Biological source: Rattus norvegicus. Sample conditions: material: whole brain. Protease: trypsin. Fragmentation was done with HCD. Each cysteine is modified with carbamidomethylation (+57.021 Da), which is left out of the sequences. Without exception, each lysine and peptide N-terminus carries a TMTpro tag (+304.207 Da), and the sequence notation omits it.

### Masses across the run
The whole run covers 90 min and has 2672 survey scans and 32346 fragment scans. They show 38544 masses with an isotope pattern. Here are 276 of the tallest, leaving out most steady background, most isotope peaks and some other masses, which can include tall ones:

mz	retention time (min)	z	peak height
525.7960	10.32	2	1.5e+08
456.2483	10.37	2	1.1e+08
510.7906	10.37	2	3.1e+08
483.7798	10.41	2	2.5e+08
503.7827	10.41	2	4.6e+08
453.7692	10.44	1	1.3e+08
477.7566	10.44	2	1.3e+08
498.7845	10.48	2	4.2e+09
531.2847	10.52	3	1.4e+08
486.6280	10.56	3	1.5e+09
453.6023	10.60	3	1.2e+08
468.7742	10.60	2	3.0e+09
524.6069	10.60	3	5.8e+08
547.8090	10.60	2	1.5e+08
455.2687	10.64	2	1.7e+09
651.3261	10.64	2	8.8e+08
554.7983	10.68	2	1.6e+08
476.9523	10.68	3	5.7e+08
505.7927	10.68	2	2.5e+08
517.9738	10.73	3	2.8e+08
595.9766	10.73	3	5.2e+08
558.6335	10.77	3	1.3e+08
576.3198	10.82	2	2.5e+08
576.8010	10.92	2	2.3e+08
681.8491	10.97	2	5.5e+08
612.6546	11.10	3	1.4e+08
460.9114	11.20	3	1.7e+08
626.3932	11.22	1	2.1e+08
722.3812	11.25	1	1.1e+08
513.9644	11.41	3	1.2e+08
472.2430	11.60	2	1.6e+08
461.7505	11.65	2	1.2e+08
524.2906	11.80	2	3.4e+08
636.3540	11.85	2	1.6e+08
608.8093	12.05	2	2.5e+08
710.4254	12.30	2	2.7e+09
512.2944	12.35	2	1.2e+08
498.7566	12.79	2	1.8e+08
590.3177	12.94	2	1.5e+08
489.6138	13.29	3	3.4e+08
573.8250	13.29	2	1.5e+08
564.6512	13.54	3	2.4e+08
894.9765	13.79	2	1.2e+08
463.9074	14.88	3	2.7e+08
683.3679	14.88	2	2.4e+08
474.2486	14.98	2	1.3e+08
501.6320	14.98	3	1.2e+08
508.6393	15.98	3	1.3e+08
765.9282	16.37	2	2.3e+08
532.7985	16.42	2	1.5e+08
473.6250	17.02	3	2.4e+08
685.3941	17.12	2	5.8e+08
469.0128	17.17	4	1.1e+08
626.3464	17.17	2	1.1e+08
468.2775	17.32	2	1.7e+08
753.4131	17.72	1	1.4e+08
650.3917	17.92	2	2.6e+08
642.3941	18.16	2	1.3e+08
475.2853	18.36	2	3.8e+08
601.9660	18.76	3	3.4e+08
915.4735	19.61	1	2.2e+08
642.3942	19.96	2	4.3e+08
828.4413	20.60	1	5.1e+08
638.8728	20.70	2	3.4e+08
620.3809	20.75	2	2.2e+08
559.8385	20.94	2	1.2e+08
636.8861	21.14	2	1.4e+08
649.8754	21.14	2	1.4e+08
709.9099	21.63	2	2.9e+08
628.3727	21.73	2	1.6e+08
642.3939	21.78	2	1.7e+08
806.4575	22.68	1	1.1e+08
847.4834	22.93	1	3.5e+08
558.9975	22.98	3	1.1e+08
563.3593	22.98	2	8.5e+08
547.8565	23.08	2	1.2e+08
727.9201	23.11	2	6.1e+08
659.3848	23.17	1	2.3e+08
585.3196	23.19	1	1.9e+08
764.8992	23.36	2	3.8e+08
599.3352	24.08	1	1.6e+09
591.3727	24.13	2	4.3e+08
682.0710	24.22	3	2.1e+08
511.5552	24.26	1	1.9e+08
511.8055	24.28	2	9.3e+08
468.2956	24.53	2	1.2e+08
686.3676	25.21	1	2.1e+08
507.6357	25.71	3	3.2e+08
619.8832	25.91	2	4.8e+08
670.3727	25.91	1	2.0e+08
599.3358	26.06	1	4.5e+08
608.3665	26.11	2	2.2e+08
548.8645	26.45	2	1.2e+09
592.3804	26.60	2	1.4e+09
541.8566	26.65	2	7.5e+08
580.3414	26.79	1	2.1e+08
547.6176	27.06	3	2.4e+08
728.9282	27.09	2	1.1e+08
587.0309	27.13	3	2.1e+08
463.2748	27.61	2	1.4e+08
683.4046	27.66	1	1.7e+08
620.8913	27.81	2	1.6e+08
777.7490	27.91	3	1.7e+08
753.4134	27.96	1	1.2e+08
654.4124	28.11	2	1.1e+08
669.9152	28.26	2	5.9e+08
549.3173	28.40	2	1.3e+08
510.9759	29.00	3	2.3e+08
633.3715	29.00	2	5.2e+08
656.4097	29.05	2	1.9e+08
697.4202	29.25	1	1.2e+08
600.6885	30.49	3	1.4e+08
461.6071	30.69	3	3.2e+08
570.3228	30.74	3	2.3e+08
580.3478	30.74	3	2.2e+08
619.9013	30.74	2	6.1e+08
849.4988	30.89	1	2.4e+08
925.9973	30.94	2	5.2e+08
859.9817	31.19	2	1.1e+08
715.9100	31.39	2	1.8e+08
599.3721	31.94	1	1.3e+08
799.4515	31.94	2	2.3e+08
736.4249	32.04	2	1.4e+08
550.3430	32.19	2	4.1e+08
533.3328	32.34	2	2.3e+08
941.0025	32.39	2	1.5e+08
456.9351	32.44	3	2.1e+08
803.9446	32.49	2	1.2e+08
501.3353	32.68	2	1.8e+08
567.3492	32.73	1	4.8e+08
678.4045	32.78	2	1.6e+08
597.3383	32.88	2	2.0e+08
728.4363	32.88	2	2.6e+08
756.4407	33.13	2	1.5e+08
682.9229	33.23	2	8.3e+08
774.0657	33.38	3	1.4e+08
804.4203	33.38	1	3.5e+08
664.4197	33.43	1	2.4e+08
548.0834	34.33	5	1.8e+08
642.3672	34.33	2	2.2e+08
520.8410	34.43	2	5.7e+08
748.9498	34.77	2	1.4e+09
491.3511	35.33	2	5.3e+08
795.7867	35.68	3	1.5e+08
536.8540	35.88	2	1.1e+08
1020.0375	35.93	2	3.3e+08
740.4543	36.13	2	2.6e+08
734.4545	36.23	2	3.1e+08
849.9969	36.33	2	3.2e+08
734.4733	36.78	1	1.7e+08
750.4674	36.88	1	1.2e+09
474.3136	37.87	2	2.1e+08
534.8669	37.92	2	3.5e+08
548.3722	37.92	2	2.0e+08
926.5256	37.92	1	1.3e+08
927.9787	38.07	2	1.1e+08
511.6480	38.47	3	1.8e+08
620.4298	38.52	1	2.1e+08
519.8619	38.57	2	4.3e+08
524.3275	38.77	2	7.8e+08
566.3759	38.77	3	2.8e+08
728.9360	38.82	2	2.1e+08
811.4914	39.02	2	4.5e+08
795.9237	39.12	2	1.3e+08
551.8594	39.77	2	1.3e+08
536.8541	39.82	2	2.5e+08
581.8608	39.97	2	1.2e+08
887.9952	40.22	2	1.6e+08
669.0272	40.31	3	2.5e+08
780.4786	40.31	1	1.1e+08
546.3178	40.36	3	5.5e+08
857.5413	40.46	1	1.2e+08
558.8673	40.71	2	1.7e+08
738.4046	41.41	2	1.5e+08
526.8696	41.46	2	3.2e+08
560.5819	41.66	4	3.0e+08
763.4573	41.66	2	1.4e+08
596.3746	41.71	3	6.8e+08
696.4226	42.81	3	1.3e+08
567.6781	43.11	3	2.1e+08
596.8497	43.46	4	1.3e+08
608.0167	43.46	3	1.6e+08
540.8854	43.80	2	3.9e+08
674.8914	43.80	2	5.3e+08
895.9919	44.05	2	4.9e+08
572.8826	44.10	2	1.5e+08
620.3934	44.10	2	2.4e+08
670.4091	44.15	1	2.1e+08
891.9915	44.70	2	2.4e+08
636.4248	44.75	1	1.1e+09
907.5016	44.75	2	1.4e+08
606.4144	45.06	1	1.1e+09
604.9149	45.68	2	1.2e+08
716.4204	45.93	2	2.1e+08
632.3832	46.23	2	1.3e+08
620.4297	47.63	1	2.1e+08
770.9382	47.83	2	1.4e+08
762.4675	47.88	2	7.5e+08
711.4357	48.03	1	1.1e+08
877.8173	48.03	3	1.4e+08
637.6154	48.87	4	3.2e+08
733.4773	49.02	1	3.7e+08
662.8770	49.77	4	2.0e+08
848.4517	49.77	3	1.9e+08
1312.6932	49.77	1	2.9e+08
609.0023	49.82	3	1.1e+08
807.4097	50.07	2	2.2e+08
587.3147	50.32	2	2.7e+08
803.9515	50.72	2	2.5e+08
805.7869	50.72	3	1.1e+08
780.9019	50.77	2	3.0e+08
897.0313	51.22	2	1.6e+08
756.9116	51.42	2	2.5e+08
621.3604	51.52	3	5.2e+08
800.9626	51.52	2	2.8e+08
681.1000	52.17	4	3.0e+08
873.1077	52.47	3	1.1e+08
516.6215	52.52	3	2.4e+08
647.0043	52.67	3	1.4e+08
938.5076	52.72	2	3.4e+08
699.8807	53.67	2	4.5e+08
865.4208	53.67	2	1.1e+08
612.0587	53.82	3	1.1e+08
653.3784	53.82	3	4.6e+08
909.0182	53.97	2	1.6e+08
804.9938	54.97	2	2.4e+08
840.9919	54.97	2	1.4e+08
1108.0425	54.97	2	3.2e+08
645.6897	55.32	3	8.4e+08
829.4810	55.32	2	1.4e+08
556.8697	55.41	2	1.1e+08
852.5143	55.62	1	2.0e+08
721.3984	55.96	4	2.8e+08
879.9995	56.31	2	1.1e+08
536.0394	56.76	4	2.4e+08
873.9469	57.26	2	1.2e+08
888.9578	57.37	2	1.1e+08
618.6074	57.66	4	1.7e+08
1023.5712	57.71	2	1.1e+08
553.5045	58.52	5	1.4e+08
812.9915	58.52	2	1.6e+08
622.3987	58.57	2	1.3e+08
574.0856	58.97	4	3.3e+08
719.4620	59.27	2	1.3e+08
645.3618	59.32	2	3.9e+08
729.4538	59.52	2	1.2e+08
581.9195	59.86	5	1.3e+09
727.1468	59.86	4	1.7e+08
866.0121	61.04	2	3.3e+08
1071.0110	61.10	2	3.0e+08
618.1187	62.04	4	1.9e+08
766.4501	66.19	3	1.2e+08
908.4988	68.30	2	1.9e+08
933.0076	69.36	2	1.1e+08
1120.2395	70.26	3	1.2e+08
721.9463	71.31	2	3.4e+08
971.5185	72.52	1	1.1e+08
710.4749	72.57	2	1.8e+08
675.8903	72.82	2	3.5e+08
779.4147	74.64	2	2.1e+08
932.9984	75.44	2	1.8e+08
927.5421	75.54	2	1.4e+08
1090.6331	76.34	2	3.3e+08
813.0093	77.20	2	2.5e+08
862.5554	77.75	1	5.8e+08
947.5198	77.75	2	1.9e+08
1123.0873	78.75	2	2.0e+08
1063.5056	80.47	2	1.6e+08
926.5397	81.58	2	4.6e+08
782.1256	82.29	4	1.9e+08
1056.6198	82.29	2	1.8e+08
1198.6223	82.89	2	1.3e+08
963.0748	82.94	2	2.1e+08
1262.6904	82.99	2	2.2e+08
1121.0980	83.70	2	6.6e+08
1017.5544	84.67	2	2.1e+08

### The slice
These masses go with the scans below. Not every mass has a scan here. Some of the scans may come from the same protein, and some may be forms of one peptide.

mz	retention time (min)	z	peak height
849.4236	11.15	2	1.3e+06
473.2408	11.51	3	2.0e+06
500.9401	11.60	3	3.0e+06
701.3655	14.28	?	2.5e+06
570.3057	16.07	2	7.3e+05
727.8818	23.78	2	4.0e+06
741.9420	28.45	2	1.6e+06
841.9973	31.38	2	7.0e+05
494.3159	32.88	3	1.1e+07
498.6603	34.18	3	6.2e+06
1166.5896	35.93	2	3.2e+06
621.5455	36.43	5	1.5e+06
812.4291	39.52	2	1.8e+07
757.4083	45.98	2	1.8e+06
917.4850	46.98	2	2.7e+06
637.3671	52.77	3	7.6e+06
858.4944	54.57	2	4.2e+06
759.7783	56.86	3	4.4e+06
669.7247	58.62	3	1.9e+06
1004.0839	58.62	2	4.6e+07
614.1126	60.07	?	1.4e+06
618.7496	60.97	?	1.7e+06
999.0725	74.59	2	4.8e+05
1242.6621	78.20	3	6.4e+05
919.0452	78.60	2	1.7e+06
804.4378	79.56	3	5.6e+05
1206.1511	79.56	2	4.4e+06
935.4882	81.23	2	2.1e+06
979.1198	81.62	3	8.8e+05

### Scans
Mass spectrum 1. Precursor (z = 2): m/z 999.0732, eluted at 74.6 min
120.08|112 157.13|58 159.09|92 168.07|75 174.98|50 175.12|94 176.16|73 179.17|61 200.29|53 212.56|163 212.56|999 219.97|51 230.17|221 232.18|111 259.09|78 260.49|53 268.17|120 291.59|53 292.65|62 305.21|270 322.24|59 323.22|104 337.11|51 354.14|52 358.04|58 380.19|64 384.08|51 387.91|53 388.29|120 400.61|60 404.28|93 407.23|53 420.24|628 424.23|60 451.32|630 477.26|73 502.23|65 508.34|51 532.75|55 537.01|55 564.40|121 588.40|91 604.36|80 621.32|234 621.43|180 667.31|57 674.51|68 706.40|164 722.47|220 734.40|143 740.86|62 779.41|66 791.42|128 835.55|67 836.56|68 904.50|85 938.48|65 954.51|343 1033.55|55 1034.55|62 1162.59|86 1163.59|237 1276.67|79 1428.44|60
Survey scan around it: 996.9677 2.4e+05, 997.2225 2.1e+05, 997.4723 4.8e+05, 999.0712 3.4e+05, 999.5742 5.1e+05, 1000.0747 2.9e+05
Candidates: {"DGSGLGLEEITGLK": "very high, 99%"}
Protein: AFG2 AAA ATPase homolog A (Afg2a, A0A8I6A2A6)
Interpreted peaks: 305.21 intact tag | 420.24 b1 | 451.32 y1 | 477.26 b2 | 564.40 y2 | 621.32 b4 | 621.43 y3 | 706.40 a5 | 722.47 y4 | 734.40 b5 | 791.42 b6 | 835.55 y5 | 836.56 y5 iso1 | 904.50 b7 | 1033.55 b8 | 1034.55 b8 iso1 | 1162.59 b9

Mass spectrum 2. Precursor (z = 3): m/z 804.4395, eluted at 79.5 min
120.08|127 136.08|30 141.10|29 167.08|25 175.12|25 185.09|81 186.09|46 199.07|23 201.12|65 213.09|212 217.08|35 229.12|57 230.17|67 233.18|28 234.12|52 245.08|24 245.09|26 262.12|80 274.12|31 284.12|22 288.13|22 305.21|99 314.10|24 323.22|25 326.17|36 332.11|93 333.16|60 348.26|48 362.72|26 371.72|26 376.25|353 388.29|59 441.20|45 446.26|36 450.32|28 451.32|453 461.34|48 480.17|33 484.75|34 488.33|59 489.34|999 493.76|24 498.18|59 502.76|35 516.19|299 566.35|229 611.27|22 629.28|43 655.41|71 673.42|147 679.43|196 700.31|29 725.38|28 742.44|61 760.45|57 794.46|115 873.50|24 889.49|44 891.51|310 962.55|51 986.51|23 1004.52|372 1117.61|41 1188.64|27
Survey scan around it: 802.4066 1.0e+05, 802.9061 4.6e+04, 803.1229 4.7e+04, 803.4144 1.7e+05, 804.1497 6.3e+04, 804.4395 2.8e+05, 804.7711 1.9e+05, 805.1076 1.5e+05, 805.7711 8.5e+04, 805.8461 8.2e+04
Candidates: {"ALPSSEDLANFAPDLDK": "very high, 99%"}
Protein: Dynamin-like GTPase OPA1, mitochondrial (Opa1, Q2TA68)
Interpreted peaks: 120.08 imm(F) | 167.08 internal PS-H2O | 185.09 internal PS | 186.09 internal AN | 199.07 internal SE-H2O | 201.12 internal DL-CO | 213.09 internal PD | 217.08 internal SE | 229.12 internal DL | 234.12 internal NF-CO | 245.08 internal ED | 262.12 internal NF | 284.12 internal APD | 305.21 intact tag | 314.10 internal SED-H2O | 326.17 internal PDL | 332.11 internal SED | 333.16 internal ANF | 348.26 a1 | 376.25 b1 | 441.20 internal PDLD | 446.26 y5(2+) | 451.32 y1 | 461.34 a2 | 489.34 b2 | 516.19 internal PSSED | 566.35 y2 | 629.28 internal PSSEDL | 655.41 b4-H2O | 673.42 b4 | 679.43 y3 | 742.44 b5-H2O | 760.45 b5 | 794.46 y4 | 873.50 y5-H2O | 889.49 b6 | 891.51 y5 | 962.55 y6 | 986.51 b7-H2O | 1004.52 b7 | 1117.61 b8 | 1188.64 b9

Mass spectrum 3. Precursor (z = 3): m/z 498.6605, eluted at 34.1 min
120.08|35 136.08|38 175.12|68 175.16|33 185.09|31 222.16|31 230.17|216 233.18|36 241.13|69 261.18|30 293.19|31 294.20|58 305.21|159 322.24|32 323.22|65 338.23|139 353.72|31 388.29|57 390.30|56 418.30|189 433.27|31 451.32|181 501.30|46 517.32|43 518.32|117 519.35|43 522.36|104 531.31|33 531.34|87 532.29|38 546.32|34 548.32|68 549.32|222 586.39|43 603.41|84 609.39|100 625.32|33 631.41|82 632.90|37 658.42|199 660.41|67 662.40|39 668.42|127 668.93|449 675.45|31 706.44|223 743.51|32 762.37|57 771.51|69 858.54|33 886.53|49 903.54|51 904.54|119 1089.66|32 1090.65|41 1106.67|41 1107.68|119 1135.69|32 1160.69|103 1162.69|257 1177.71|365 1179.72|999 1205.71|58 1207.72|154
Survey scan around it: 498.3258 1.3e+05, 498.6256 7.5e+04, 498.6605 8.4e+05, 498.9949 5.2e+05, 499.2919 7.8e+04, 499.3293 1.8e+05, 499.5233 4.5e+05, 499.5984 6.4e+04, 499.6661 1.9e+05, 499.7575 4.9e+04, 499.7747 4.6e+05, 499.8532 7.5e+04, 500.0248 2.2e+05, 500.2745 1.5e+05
Candidates: {"LTRIPSAK": "very high, 99%"}
Protein: Astrocytic phosphoprotein PEA-15 (Pea15, Q5U318)
Interpreted peaks: 305.21 intact tag | 338.23 b3(2+) | 353.72 y4(2+) | 390.30 a1 | 418.30 b1 | 451.32 y1 | 519.35 b2 | 522.36 y2 | 609.39 y3 | 658.42 b3-NH3 | 675.45 b3 | 706.44 y4 | 771.51 b4-NH3

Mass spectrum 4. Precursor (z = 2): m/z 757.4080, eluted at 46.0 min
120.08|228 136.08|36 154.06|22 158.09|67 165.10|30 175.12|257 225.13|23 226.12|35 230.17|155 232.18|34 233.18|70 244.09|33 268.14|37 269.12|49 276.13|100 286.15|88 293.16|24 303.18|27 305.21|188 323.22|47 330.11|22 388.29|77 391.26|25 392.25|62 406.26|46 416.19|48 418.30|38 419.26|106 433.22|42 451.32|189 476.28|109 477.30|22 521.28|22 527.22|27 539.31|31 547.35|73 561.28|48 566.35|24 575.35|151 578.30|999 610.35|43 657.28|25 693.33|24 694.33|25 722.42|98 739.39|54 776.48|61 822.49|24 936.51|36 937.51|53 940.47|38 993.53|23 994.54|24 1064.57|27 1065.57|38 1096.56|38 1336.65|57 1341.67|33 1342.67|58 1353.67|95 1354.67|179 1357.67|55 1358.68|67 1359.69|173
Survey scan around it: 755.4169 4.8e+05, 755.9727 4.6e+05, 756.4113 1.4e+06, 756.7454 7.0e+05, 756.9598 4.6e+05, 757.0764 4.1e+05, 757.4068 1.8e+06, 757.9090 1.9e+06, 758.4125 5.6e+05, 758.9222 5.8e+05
Candidates: {"NGVFVDGAFQR": "very high, 99%"}
Protein: Forkhead box protein K1 (Foxk1, D3ZU55)
Interpreted peaks: 120.08 imm(F) | 158.09 y1-NH3 | 175.12 y1 | 244.09 internal DGA | 276.13 internal FQ | 286.15 y2-NH3 | 303.18 y2 | 305.21 intact tag | 391.26 a1 | 419.26 b1 | 433.22 y3-NH3 | 476.28 b2 | 521.28 y4 | 547.35 a3 | 561.28 y5-NH3 | 575.35 b3 | 578.30 y5 | 693.33 y6 | 722.42 b4 | 936.51 b6 | 993.53 b7 | 994.54 b7 iso1 | 1064.57 b8

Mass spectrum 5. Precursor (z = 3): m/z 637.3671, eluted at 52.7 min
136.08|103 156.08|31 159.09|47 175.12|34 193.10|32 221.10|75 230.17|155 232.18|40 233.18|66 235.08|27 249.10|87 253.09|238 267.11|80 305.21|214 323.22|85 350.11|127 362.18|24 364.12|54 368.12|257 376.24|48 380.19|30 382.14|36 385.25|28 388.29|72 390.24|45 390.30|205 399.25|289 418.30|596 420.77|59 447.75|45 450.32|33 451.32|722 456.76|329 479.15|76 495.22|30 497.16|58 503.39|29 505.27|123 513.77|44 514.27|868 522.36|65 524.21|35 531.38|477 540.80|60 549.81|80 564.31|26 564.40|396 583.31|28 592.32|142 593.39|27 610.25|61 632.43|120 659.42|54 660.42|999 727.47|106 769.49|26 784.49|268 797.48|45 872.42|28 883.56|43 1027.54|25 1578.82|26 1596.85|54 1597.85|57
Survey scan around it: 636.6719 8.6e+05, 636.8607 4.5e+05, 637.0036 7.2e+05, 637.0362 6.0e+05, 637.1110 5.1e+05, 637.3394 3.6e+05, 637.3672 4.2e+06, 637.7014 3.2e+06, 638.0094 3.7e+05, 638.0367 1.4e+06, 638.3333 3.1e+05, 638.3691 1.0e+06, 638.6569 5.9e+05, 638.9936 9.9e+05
Candidates: {"ILEHDDVGYLK": "very high, 99%"}
Protein: Ganglioside-induced differentiation-associated protein 1-like 1 (Gdap1l1, B4F774)
Interpreted peaks: 136.08 imm(Y) | 249.10 internal EH-H2O | 253.09 internal HD | 267.11 internal EH | 305.21 intact tag | 362.18 internal LEH-H2O | 364.12 internal EHD-H2O | 368.12 internal HDD | 380.19 internal LEH | 382.14 internal EHD | 390.24 b4-H2O(2+) | 390.30 a1 | 399.25 b4(2+) | 418.30 b1 | 447.75 b5-H2O(2+) | 451.32 y1 | 456.76 b5(2+) | 495.22 internal LEHD | 497.16 internal EHDD | 503.39 a2 | 505.27 b6-H2O(2+) | 514.27 b6(2+) | 531.38 b2 | 564.40 y2 | 583.31 b8-H2O(2+) | 592.32 b8(2+) | 632.43 a3 | 660.42 b3 | 727.47 y3 | 769.49 a4 | 784.49 y4 | 797.48 b4 | 883.56 y5 | 1027.54 b6

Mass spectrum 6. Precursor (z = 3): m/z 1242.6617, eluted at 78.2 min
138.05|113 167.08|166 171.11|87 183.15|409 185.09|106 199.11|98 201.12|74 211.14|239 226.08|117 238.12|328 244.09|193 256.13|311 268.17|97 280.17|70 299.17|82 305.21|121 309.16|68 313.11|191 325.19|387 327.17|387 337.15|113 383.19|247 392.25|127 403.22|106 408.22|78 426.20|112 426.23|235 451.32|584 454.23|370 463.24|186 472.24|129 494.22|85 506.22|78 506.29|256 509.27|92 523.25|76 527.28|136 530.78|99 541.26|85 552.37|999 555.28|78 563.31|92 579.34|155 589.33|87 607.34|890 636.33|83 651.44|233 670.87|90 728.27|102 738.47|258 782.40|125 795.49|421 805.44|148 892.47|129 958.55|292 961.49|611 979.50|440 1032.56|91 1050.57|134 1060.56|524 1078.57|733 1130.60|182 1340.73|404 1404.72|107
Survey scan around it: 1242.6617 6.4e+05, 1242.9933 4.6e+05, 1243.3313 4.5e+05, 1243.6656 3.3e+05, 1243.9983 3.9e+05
Candidates: {"SNTPTSSVPSAAVTPLNESLQPLGDYGSVTK": "very high, 99%"}
Protein: C-Jun-amino-terminal kinase-interacting protein 3 (Mapk8ip3, E9PSK7)
Interpreted peaks: 167.08 internal PS-H2O | 171.11 internal AV | 183.15 internal PL-CO | 185.09 internal PS | 199.11 internal TP | 201.12 internal VT | 211.14 internal PL | 226.08 internal NE-H2O | 238.12 internal PSA-H2O | 244.09 internal NE | 256.13 internal PSA | 268.17 internal PLG | 305.21 intact tag | 325.19 internal PLN | 327.17 internal PSAA | 383.19 internal PLGD | 392.25 b1 | 426.23 internal TPLN | 451.32 y1 | 454.23 internal PLNE | 472.24 internal PTSSV | 506.29 b2 | 527.28 internal PSAAVT | 541.26 internal PLNES | 552.37 y2 | 579.34 a3 | 589.33 b3-H2O | 607.34 b3 | 651.44 y3 | 670.87 y10(2+) | 738.47 y4 | 795.49 y5 | 805.44 b5 | 892.47 b6 | 958.55 y6 | 961.49 b7-H2O | 979.50 b7 | 1050.57 a8 | 1060.56 b8-H2O | 1078.57 b8 | 1130.60 y8 | 1340.73 y10 | 1404.72 b12

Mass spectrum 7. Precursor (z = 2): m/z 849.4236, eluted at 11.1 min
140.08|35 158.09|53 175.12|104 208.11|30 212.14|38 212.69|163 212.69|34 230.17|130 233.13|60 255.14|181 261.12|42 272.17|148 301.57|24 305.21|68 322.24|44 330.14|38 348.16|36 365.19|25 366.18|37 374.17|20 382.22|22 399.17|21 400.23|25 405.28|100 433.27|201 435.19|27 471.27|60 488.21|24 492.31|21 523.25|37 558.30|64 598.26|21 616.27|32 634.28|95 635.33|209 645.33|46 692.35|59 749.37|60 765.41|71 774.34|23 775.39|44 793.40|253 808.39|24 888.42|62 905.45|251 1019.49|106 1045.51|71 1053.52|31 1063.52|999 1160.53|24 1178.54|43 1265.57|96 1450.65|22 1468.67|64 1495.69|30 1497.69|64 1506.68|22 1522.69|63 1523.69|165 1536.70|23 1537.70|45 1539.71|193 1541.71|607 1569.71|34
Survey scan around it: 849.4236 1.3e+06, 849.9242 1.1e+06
Candidates: {"QSDGTPYSSAQPR": "very high, 99%"}
Protein: G protein-regulated inducer of neurite outgrowth 1 (Gprin1, A0A8I6AJM0)
Interpreted peaks: 158.09 y1-NH3 | 175.12 y1 | 233.13 internal PY-CO | 255.14 y2-NH3 | 261.12 internal PY | 272.17 y2 | 305.21 intact tag | 330.14 internal PYS-H2O | 348.16 internal PYS | 374.17 internal SSAQ | 382.22 y3-H2O | 400.23 y3 | 405.28 a1 | 433.27 b1 | 435.19 internal PYSS | 471.27 y4 | 492.31 a2 | 523.25 y10-H2O(2+) | 558.30 y5 | 634.28 internal PYSSAQ | 635.33 b3 | 645.33 y6 | 692.35 b4 | 765.41 a5 | 775.39 b5-H2O | 793.40 b5 | 808.39 y7 | 888.42 y8-NH3 | 905.45 y8 | 1045.51 y10-H2O | 1053.52 b7 | 1063.52 y10 | 1160.53 y11-H2O | 1178.54 y11 | 1265.57 y12

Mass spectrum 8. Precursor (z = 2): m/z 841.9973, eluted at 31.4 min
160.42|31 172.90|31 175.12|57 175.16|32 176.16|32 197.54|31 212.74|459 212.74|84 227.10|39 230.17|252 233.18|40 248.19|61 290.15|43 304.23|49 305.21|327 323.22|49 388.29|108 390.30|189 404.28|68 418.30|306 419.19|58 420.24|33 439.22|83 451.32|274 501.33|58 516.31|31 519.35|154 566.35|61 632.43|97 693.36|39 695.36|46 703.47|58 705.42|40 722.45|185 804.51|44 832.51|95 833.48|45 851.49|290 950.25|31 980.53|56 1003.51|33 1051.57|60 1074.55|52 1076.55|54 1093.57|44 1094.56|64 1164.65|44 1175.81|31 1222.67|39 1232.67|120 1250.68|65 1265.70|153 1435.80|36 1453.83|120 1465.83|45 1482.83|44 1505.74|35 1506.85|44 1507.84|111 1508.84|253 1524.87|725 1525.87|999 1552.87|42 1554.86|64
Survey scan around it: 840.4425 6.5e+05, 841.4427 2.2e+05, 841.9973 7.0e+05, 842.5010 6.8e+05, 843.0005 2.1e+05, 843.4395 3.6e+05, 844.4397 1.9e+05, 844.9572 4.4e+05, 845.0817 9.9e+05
Candidates: {"LTIAEERDK": "very high, 99%"}
Protein: Small ribosomal subunit protein eS4 (Rps4x, P62703)
Interpreted peaks: 305.21 intact tag | 390.30 a1 | 418.30 b1 | 451.32 y1 | 501.33 b2-H2O | 519.35 b2 | 566.35 y2 | 632.43 b3 | 703.47 b4 | 705.42 y3-NH3 | 722.45 y3 | 804.51 a5 | 832.51 b5 | 833.48 parent-NH3(2+) | 851.49 y4 | 980.53 y5 | 1051.57 y6 | 1164.65 y7 | 1232.67 b8 | 1265.70 y8

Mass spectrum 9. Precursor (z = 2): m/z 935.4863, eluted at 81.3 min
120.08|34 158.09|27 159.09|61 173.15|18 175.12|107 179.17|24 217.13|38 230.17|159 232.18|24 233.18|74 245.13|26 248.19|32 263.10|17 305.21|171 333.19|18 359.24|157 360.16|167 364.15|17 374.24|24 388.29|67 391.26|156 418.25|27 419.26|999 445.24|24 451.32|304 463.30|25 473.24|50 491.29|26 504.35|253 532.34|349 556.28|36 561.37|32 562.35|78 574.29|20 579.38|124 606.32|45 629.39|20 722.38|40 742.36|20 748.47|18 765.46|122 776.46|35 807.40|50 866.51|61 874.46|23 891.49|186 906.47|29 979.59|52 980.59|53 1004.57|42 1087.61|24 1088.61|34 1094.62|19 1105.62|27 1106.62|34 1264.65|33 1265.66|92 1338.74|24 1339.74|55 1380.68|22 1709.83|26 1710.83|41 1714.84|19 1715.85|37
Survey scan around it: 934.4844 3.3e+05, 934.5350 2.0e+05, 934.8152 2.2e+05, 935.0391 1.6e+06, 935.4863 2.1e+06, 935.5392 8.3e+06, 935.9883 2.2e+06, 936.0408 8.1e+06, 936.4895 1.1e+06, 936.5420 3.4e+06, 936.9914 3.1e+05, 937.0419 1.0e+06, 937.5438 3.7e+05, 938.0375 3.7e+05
Candidates: {"WDSNVIETFDIAR": "high, 90%"}
Protein: StAR-related lipid transfer domain containing 10 (Stard10, Q5BJN1)
Interpreted peaks: 120.08 imm(F) | 158.09 y1-NH3 | 159.09 imm(W) | 175.12 y1 | 305.21 intact tag | 359.24 y3 | 463.30 a1 | 491.29 b1 | 606.32 b2 | 722.38 y6 | 807.40 b4 | 906.47 b5 | 1264.65 y11
Another precursor seems to contribute: NLPFDLTWQK (2+, m/z 935.54): 451.32 y1 | 532.34 b2 | 579.38 y2 | 629.39 b3 | 765.46 y3 | 776.46 b4 | 866.51 y4 | 891.49 b5 | 979.59 y5 | 1004.57 b6 | 1094.62 y6 | 1105.62 b7 | 1338.74 y8

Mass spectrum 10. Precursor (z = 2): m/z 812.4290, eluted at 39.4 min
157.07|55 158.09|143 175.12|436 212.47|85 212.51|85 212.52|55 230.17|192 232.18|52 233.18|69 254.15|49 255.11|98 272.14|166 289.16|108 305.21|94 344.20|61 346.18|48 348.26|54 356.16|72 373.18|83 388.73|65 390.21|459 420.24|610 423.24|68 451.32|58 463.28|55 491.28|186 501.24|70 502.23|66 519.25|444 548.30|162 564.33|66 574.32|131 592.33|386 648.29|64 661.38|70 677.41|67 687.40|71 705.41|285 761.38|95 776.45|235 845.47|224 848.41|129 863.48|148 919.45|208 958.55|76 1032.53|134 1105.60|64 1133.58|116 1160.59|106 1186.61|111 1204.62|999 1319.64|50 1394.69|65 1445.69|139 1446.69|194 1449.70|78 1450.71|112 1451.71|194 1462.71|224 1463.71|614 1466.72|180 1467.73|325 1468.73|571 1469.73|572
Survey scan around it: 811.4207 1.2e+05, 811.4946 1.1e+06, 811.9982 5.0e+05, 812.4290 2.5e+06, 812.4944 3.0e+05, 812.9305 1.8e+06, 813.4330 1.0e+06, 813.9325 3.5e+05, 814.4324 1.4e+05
Candidates: {"DATIASLEETNR": "very high, 99%"}
Protein: Rho-associated protein kinase 2 (Rock2, Q62868)
Interpreted peaks: 158.09 y1-NH3 | 175.12 y1 | 272.14 y2-NH3 | 289.16 y2 | 305.21 intact tag | 373.18 y3-NH3 | 390.21 y3 | 420.24 b1 | 463.28 a2 | 491.28 b2 | 501.24 y4-H2O | 502.23 y4-NH3 | 519.25 y4 | 564.33 a3 | 574.32 b3-H2O | 592.33 b3 | 648.29 y5 | 677.41 a4 | 687.40 b4-H2O | 705.41 b4 | 761.38 y6 | 776.45 b5 | 845.47 b6-H2O | 848.41 y7 | 863.48 b6 | 919.45 y8 | 958.55 b7-H2O | 1032.53 y9 | 1105.60 b8 | 1133.58 y10 | 1186.61 y11-H2O | 1204.62 y11

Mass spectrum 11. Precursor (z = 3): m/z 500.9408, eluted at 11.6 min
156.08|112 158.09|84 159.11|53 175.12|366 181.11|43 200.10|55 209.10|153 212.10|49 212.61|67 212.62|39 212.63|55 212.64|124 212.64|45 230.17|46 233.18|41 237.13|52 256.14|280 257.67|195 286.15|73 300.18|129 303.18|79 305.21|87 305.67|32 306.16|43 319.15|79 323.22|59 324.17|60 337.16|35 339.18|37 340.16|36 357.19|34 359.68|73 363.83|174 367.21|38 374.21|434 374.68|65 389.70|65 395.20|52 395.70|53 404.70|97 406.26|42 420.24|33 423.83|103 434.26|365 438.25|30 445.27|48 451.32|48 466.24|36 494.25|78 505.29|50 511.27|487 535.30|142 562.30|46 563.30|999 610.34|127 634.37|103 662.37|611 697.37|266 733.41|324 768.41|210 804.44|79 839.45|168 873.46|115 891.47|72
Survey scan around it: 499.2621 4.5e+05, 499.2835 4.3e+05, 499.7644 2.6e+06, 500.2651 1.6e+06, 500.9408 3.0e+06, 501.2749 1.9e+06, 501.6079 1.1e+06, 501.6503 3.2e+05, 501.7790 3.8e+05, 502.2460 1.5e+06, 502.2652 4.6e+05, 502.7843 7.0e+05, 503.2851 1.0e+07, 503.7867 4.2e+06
Candidates: {"EEVAASVHAQR": "very high, 99%"}
Protein: Junction mediating and regulatory protein, p53 cofactor (Jmy, M0R8J3)
Interpreted peaks: 158.09 y1-NH3 | 175.12 y1 | 181.11 internal HA-CO | 200.10 internal AQ | 209.10 internal HA | 237.13 internal VH | 256.14 y4(2+) | 286.15 y2-NH3 | 303.18 y2 | 305.21 intact tag | 305.67 y5(2+) | 306.16 internal SVH-H2O | 324.17 internal SVH | 337.16 internal HAQ | 357.19 y3-NH3 | 374.21 y3 | 395.20 internal ASVH | 406.26 a1 | 434.26 b1 | 494.25 y4-NH3 | 511.27 y4 | 535.30 a2 | 563.30 b2 | 610.34 y5 | 634.37 a3 | 662.37 b3 | 697.37 y6 | 733.41 b4 | 768.41 y7 | 804.44 b5 | 839.45 y8 | 873.46 b6-H2O | 891.47 b6

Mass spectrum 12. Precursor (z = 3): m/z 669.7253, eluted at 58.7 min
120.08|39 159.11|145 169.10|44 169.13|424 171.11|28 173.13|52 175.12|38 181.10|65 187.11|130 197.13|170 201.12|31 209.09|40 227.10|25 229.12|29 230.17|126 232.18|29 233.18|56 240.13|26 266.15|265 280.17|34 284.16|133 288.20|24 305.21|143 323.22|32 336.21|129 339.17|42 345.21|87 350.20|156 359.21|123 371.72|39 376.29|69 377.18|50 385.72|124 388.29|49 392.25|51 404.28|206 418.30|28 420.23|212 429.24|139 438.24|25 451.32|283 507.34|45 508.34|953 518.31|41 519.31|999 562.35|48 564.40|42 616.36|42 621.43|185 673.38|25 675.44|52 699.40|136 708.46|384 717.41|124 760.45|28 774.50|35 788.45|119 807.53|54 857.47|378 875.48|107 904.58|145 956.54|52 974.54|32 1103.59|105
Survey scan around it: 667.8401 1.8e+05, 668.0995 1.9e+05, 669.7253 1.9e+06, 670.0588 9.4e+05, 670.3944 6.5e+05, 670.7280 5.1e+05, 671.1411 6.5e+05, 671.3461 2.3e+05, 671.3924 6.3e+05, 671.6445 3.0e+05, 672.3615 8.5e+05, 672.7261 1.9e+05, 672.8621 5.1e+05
Candidates: {"VDPTASVEPVSLGK": "very high, 99%"}
Protein: G protein-regulated inducer of neurite outgrowth 1 (Gprin1, A0A8I6AJM0)
Interpreted peaks: 159.11 internal SV-CO | 169.10 internal SV-H2O | 169.13 internal PV-CO | 171.11 internal LG | 173.13 internal SL-CO | 187.11 internal SV | 197.13 internal PV | 201.12 internal SL | 209.09 internal EP-H2O | 227.10 internal EP | 229.12 internal VE | 266.15 internal PVS-H2O | 284.16 internal PVS | 305.21 intact tag | 376.29 a1 | 404.28 b1 | 451.32 y1 | 508.34 y2 | 519.31 b2 | 616.36 b3 | 621.43 y3 | 699.40 b4-H2O | 708.46 y4 | 717.41 b4 | 760.45 a5 | 788.45 b5 | 807.53 y5 | 857.47 b6-H2O | 875.48 b6 | 904.58 y6 | 956.54 b7-H2O | 974.54 b7 | 1103.59 b8

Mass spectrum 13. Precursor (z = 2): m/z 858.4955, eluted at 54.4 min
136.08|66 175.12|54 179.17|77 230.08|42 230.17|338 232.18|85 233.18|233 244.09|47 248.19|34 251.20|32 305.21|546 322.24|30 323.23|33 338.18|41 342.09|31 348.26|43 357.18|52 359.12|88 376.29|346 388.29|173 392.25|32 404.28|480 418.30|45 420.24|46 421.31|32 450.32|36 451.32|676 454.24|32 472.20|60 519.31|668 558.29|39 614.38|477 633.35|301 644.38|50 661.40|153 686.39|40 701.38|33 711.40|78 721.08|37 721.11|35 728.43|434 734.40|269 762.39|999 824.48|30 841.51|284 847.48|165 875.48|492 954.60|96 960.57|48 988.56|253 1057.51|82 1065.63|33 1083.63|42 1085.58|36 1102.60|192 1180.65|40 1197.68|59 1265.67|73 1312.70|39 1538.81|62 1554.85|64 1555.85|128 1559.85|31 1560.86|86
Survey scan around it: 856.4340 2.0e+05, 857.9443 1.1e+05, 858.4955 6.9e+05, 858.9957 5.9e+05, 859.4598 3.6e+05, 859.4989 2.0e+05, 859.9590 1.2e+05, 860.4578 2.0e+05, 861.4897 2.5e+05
Candidates: {"VDNEILNYK": "very high, 99%"}
Protein: Similar to mKIAA0843 protein (Predicted), isoform CRA_a (RGD1565118_predicted, A6IXJ2)
Interpreted peaks: 136.08 imm(Y) | 230.08 internal DN | 244.09 internal NE | 305.21 intact tag | 357.18 internal NEI | 359.12 internal DNE | 376.29 a1 | 404.28 b1 | 451.32 y1 | 472.20 internal DNEI | 519.31 b2 | 614.38 y2 | 633.35 b3 | 711.40 y3-NH3 | 728.43 y3 | 734.40 a4 | 762.39 b4 | 824.48 y4-NH3 | 841.51 y4 | 847.48 a5 | 875.48 b5 | 954.60 y5 | 960.57 a6 | 988.56 b6 | 1065.63 y6-H2O | 1083.63 y6 | 1085.58 b7-NH3 | 1102.60 b7 | 1180.65 y7-NH3 | 1197.68 y7 | 1265.67 b8 | 1312.70 y8

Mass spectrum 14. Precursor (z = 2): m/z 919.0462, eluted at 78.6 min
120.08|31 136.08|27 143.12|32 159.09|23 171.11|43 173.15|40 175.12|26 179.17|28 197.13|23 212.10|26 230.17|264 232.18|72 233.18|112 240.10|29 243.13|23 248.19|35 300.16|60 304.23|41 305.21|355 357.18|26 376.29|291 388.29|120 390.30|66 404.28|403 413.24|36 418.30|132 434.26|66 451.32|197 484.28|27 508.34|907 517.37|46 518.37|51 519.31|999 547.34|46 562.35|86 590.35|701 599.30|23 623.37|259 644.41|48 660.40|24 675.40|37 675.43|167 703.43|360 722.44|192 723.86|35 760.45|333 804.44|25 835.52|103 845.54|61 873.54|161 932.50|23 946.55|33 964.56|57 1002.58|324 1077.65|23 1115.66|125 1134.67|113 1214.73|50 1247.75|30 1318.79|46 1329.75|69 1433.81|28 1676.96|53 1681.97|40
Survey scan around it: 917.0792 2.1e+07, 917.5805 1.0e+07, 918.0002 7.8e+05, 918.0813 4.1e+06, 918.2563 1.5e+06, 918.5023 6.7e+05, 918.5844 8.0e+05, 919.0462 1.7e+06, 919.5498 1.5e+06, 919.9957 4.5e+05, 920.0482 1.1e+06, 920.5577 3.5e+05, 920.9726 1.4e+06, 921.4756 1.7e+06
Candidates: {"VDAIGLEIVDGK": "very high, 99%"}
Protein: Basement membrane-specific heparan sulfate proteoglycan core protein (Lama1, D4A409)
Interpreted peaks: 143.12 internal IG-CO | 171.11 internal IG | 243.13 internal LE | 300.16 internal DAI | 305.21 intact tag | 357.18 internal DAIG | 376.29 a1 | 404.28 b1 | 413.24 internal IGLE | 451.32 y1 | 508.34 y2 | 519.31 b2 | 562.35 a3 | 590.35 b3 | 623.37 y3 | 675.43 a4 | 703.43 b4 | 722.44 y4 | 760.45 b5 | 835.52 y5 | 845.54 a6 | 873.54 b6 | 946.55 y6-H2O | 964.56 y6 | 1002.58 b7 | 1077.65 y7 | 1115.66 b8 | 1134.67 y8 | 1214.73 b9 | 1247.75 y9 | 1318.79 y10 | 1329.75 b10 | 1433.81 y11

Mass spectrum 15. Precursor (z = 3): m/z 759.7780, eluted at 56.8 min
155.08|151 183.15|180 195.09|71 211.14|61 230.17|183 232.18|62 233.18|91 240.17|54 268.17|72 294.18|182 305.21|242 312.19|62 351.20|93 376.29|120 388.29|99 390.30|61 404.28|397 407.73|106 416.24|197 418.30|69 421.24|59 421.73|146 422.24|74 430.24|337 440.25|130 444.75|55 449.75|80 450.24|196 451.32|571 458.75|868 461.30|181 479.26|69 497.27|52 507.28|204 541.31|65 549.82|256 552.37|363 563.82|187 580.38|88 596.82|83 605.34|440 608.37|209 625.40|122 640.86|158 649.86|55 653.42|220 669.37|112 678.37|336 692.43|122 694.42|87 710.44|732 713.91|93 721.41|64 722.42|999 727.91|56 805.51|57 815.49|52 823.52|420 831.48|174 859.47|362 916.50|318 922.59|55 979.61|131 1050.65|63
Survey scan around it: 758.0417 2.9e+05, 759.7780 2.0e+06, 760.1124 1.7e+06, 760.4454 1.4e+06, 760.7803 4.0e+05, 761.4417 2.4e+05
Candidates: {"VGFNHGPLTAGVIGTTK": "very high, 99%"}
Protein: Adenylate cyclase type 9 (Adcy9, M0R5U4)
Interpreted peaks: 155.08 internal GP | 183.15 internal PL-CO | 195.09 internal HG | 211.14 internal PL | 268.17 internal GPL | 294.18 internal PLT-H2O | 305.21 intact tag | 312.19 internal PLT | 376.29 a1 | 404.28 b1 | 421.24 b5-H2O(2+) | 421.73 b5-NH3(2+) | 430.24 b5(2+) | 440.25 internal PLTAG | 449.75 b6-H2O(2+) | 450.24 b6-NH3(2+) | 451.32 y1 | 458.75 b6(2+) | 461.30 b2 | 507.28 b7(2+) | 552.37 y2 | 563.82 b8(2+) | 580.38 a3 | 605.34 b9-H2O(2+) | 608.37 b3 | 640.86 b10-H2O(2+) | 649.86 b10(2+) | 653.42 y3 | 669.37 b11-H2O(2+) | 678.37 b11(2+) | 692.43 y4-H2O | 694.42 a4 | 710.44 y4 | 722.42 b4 | 727.91 b12(2+) | 805.51 y5-H2O | 823.52 y5 | 831.48 a5 | 859.47 b5 | 916.50 b6 | 922.59 y6 | 979.61 y7 | 1050.65 y8

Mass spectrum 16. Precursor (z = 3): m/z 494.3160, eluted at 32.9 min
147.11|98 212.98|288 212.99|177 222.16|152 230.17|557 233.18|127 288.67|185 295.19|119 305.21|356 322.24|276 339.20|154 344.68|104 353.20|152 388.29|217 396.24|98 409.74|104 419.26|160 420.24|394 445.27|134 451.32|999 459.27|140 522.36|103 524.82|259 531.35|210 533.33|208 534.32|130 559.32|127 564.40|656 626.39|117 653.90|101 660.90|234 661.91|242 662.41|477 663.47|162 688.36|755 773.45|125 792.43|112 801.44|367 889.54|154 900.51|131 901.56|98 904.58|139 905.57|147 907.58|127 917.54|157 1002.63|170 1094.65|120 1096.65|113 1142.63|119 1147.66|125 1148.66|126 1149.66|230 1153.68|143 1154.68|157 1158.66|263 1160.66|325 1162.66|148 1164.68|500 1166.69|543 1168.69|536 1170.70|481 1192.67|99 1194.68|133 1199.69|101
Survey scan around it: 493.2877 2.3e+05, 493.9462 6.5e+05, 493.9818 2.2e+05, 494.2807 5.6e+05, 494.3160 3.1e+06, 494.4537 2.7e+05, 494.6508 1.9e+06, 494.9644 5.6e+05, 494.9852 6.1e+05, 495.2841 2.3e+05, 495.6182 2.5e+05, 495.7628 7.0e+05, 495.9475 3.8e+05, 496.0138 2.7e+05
Candidates: {"DRELVLK": "very high, 98%"}
Protein: RILP-like protein 1 (Rilpl1, D3ZUQ0)
Interpreted peaks: 288.67 b2(2+) | 305.21 intact tag | 344.68 b3-NH3(2+) | 353.20 b3(2+) | 409.74 b4(2+) | 420.24 b1 | 451.32 y1 | 459.27 b5(2+) | 531.35 y6(2+) | 559.32 b2-NH3 | 564.40 y2 | 663.47 y3 | 688.36 b3-NH3 | 801.44 b4-NH3 | 889.54 a5 | 900.51 b5-NH3 | 917.54 b5

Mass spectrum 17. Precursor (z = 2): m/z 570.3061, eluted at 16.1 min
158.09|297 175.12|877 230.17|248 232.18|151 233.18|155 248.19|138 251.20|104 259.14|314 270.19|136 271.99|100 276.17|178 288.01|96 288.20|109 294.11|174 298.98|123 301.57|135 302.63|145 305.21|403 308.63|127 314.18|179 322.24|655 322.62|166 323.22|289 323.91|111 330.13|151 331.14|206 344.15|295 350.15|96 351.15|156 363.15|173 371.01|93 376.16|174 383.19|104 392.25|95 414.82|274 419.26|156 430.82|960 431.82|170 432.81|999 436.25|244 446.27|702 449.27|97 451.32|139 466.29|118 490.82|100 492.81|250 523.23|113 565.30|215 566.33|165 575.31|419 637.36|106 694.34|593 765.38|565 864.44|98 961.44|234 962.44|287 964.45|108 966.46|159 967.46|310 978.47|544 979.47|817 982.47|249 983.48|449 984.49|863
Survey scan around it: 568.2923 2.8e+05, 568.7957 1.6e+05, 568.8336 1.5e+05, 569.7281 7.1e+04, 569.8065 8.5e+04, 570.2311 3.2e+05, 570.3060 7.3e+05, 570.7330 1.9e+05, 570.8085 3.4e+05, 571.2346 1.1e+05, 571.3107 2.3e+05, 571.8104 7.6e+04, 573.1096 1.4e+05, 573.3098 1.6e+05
Candidates: {"MEEAVTR": "high, 95%"}
Protein: Small G protein signaling modulator 1 (Sgsm1, A0A8I6A6E1)
Interpreted peaks: 158.09 y1-NH3 | 175.12 y1 | 259.14 y2-NH3 | 276.17 y2 | 305.21 intact tag | 330.13 internal EEA | 436.25 b1 | 446.27 y4 | 565.30 b2 | 575.31 y5 | 694.34 b3 | 765.38 b4 | 864.44 b5

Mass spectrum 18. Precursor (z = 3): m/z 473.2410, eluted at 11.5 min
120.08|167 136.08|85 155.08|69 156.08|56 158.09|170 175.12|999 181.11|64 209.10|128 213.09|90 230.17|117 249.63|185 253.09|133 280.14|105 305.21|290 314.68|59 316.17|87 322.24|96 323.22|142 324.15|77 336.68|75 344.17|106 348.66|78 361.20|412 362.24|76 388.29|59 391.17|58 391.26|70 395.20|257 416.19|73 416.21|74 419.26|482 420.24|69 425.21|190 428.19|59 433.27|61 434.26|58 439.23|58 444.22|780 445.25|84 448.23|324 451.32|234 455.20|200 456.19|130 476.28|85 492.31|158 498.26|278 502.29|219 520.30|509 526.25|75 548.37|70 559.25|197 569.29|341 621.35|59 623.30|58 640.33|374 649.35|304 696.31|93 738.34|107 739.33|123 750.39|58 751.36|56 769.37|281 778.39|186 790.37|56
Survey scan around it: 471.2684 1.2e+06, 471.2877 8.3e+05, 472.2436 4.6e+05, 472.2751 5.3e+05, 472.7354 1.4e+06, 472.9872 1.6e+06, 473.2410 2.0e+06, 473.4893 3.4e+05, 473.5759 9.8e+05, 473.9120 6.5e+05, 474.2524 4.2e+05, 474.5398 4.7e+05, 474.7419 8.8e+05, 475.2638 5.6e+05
Candidates: {"NTEEAAHWR": "very high, 99%"}
Protein: Pleckstrin homology domain-containing family M member 1 (Plekhm1, Q5PQS0)
Interpreted peaks: 158.09 y1-NH3 | 175.12 y1 | 181.11 internal AH-CO | 209.10 internal AH | 249.63 y3(2+) | 280.14 internal AAH | 305.21 intact tag | 324.15 internal HW | 344.17 y2-NH3 | 361.20 y2 | 391.26 a1 | 419.26 b1 | 492.31 a2 | 498.26 y3 | 502.29 b2-H2O | 520.30 b2 | 569.29 y4 | 621.35 a3 | 623.30 y5-NH3 | 640.33 y5 | 649.35 b3 | 750.39 a4 | 751.36 y6-H2O | 769.37 y6 | 778.39 b4

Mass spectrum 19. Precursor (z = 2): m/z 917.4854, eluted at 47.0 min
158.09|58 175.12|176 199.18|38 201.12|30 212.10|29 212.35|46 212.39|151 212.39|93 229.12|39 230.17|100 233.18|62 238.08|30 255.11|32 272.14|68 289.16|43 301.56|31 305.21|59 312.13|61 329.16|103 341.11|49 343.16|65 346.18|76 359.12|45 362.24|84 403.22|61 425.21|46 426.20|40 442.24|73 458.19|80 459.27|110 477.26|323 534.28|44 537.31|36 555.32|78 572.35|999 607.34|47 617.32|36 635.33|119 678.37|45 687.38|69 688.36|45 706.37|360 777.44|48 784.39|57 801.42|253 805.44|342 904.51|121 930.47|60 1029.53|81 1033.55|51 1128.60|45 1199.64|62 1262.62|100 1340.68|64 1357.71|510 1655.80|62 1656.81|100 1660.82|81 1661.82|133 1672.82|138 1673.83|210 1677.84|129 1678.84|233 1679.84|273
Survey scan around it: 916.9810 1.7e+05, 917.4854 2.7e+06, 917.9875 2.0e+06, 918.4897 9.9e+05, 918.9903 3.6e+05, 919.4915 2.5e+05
Candidates: {"GDGTAVVENDIIGNR": "very high, 99%"}
Protein: F-box protein 10 (Fbxo10, A0ABK0LMG6)
Interpreted peaks: 158.09 y1-NH3 | 175.12 y1 | 201.12 internal VE-CO | 229.12 internal VE | 272.14 y2-NH3 | 289.16 y2 | 305.21 intact tag | 329.16 y3-NH3 | 341.11 internal END-H2O | 343.16 internal VEN | 346.18 y3 | 359.12 internal END | 362.24 b1 | 442.24 y4-NH3 | 458.19 internal VEND | 459.27 y4 | 477.26 b2 | 534.28 b3 | 555.32 y5-NH3 | 572.35 y5 | 607.34 a4 | 617.32 b4-H2O | 635.33 b4 | 678.37 a5 | 687.38 y6 | 688.36 b5-H2O | 706.37 b5 | 777.44 a6 | 784.39 y7-NH3 | 801.42 y7 | 805.44 b6 | 904.51 b7 | 930.47 y8 | 1029.53 y9 | 1033.55 b8 | 1128.60 y10 | 1199.64 y11 | 1262.62 b10 | 1340.68 y13-NH3 | 1357.71 y13

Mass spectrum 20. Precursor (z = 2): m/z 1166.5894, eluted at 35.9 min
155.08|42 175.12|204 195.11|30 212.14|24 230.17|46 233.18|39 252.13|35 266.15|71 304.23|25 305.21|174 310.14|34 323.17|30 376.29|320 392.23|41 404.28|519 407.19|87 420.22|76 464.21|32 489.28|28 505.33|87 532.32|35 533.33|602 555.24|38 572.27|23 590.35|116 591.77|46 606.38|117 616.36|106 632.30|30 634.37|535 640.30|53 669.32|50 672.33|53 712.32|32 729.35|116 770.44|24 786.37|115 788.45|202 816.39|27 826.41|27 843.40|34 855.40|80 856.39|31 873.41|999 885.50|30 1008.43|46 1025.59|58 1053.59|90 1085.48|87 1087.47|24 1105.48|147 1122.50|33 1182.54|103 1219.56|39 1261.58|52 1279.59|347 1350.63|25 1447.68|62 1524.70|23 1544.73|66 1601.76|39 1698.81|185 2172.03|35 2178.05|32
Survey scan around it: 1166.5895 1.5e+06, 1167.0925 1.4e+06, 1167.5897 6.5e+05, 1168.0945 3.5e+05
Candidates: {"VETPGPPAPPPDSGPPASSDR": "very high, 99%"}
Protein: Src homology 2 domain containing F (Shf, F1M4K0)
Interpreted peaks: 155.08 internal PG | 175.12 y1 | 195.11 internal PP | 252.13 internal PGP | 266.15 internal PPA | 305.21 intact tag | 310.14 internal PPD | 323.17 internal GPPA | 376.29 a1 | 404.28 b1 | 407.19 internal PPPD | 420.22 internal PGPPA | 464.21 y4 | 505.33 a2 | 533.33 b2 | 555.24 internal PPASSD | 591.77 y12(2+) | 606.38 a3 | 616.36 b3-H2O | 632.30 y6 | 634.37 b3 | 640.30 y13(2+) | 712.32 y7-NH3 | 729.35 y7 | 770.44 b5-H2O | 786.37 y8 | 788.45 b5 | 855.40 y9-H2O | 856.39 y9-NH3 | 873.41 y9 | 885.50 b6 | 1025.59 a8 | 1053.59 b8 | 1085.48 y11 | 1182.54 y12 | 1261.58 y13-H2O | 1279.59 y13 | 1350.63 y14 | 1447.68 y15 | 1544.73 y16 | 1601.76 y17 | 1698.81 y18

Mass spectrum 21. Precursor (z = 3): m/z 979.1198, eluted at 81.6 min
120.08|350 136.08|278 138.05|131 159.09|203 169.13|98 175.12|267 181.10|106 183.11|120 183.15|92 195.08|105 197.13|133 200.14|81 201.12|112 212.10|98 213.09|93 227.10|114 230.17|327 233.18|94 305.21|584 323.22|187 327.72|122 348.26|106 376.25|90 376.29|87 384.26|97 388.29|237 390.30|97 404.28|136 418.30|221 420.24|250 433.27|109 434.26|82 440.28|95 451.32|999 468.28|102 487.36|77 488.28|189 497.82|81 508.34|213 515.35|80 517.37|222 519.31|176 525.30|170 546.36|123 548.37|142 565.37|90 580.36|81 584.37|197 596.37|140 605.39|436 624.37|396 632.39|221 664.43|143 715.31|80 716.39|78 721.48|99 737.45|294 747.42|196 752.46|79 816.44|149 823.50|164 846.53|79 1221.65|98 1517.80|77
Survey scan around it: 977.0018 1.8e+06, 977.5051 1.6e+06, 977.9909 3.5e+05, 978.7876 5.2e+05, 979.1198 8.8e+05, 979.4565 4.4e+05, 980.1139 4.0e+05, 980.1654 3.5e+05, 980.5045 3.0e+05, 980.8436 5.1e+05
Candidates: {"DVLDCVVDEMDFSNM(ox)ELDEALR": "low, 55%", "DVLDCVVDEM(ox)DFSNMELDEALR": "very low, 30%"}
The doubt is over which residue is modified.
Protein: IQ motif and SEC7 domain-containing protein 3 (Iqsec3, Q76M68)
Interpreted peaks, assuming the first: 120.08 imm(F) | 175.12 y1 | 305.21 intact tag | 420.24 b1 | 488.28 y4 | 519.31 b2 | 632.39 b3 | 716.39 y6 | 747.42 b4

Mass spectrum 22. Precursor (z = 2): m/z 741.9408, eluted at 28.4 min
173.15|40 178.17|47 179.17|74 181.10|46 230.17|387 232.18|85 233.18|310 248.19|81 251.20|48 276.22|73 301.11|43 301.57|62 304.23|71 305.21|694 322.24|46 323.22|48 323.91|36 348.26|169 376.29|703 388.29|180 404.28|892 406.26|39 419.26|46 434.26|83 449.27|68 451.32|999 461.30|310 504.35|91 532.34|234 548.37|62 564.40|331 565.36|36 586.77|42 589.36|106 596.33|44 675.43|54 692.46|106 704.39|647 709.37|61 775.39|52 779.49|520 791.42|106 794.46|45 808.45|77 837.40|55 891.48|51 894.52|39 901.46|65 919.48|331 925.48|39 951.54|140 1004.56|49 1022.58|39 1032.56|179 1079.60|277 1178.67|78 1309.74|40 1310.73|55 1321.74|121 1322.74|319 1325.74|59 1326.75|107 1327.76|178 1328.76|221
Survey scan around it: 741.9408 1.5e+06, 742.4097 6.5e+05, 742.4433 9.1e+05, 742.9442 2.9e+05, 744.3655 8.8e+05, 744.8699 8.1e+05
Candidates: {"VGAGDSQLK": "very high, 99%"}
Protein: DNA mismatch repair protein Msh2 (Msh2, P54275)
Interpreted peaks: 301.11 internal GAGD | 305.21 intact tag | 376.29 a1 | 404.28 b1 | 451.32 y1 | 461.30 b2 | 504.35 a3 | 532.34 b3 | 564.40 y2 | 589.36 b4 | 675.43 y3-NH3 | 692.46 y3 | 704.39 b5 | 779.49 y4 | 791.42 b6 | 891.48 a7 | 894.52 y5 | 901.46 b7-H2O | 919.48 b7 | 951.54 y6 | 1004.56 y7-H2O | 1022.58 y7 | 1032.56 b8 | 1079.60 y8

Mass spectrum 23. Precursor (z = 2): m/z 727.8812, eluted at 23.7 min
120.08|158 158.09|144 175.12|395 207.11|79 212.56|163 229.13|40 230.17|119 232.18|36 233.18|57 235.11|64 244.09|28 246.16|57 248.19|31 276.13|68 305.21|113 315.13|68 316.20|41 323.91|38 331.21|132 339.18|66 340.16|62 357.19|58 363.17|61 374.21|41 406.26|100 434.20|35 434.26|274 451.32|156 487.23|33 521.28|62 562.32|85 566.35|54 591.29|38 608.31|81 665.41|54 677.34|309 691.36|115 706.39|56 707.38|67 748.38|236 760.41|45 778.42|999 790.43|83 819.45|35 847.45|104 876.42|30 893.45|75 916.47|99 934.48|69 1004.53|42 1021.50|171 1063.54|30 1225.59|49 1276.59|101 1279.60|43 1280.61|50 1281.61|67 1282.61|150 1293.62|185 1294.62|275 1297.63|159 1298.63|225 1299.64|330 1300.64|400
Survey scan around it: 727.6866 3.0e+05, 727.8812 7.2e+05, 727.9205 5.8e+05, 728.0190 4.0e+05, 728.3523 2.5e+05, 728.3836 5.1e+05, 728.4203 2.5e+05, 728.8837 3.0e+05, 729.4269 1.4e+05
Candidates: {"EQDAVSFQAR": "very high, 99%"}
Protein: Coiled-coil domain-containing protein 91 (Ccdc91, Q6AY97)
Interpreted peaks: 120.08 imm(F) | 158.09 y1-NH3 | 175.12 y1 | 207.11 internal SF-CO | 229.13 y2-NH3 | 235.11 internal SF | 244.09 internal QD | 246.16 y2 | 276.13 internal FQ | 305.21 intact tag | 315.13 internal QDA | 357.19 y3-NH3 | 363.17 internal SFQ | 374.21 y3 | 406.26 a1 | 434.20 internal SFQA | 434.26 b1 | 521.28 y4 | 562.32 b2 | 591.29 y5-NH3 | 608.31 y5 | 677.34 b3 | 707.38 y6 | 748.38 b4 | 760.41 y7-H2O | 778.42 y7 | 819.45 a5 | 847.45 b5 | 876.42 y8-NH3 | 893.45 y8 | 916.47 b6-H2O | 934.48 b6 | 1021.50 y9 | 1063.54 b7-H2O

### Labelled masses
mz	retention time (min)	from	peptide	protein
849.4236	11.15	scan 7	QSDGTPYSSAQPR	Gprin1
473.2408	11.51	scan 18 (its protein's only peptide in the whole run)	NTEEAAHWR	Plekhm1 (rests on one peptide)
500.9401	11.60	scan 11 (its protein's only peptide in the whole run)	EEVAASVHAQR	Jmy (rests on one peptide)
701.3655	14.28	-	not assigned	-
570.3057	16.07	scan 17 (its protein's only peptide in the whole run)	MEEAVTR	Sgsm1 (rests on one peptide)
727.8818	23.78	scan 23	EQDAVSFQAR	Ccdc91
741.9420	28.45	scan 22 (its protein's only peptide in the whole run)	VGAGDSQLK	Msh2 (rests on one peptide)
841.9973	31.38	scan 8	LTIAEERDK	Rps4x
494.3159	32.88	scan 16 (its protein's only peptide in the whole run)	DRELVLK	Rilpl1 (rests on one peptide)
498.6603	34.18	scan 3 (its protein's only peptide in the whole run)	LTRIPSAK	Pea15 (rests on one peptide)
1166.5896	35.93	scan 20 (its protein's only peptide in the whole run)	VETPGPPAPPPDSGPPASSDR	Shf (rests on one peptide)
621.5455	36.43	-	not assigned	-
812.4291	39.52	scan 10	DATIASLEETNR	Rock2
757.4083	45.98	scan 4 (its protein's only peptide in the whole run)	NGVFVDGAFQR	Foxk1 (rests on one peptide)
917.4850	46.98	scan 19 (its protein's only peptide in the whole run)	GDGTAVVENDIIGNR	Fbxo10 (rests on one peptide)
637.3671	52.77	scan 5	ILEHDDVGYLK	Gdap1l1
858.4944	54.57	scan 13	VDNEILNYK	Similar to mKIAA0843 protein (Predicted), isoform CRA_a (A6IXJ2)
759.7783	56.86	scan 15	VGFNHGPLTAGVIGTTK	Adcy9
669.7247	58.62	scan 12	VDPTASVEPVSLGK	Gprin1
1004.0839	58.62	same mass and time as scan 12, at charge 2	VDPTASVEPVSLGK	Gprin1
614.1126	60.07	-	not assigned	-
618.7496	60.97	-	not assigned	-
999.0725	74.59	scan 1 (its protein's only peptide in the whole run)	DGSGLGLEEITGLK	Afg2a (rests on one peptide)
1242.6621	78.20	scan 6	SNTPTSSVPSAAVTPLNESLQPLGDYGSVTK	Mapk8ip3
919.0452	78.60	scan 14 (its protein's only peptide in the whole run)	VDAIGLEIVDGK	Lama1 (rests on one peptide)
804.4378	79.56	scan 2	ALPSSEDLANFAPDLDK	Opa1
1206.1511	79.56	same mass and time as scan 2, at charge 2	ALPSSEDLANFAPDLDK	Opa1
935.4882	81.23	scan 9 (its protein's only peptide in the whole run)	WDSNVIETFDIAR	Stard10 (rests on one peptide)
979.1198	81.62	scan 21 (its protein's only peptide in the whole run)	DVLDCVVDEMDFSNM(ox)ELDEALR (site uncertain)	Iqsec3 (rests on one peptide)

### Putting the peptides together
- Scans 7 and 12: 2 peptides of G protein-regulated inducer of neurite outgrowth 1 (Gprin1, A0A8I6AJM0). These scans cover residues 584-597 and 632-644 of its 914 residues.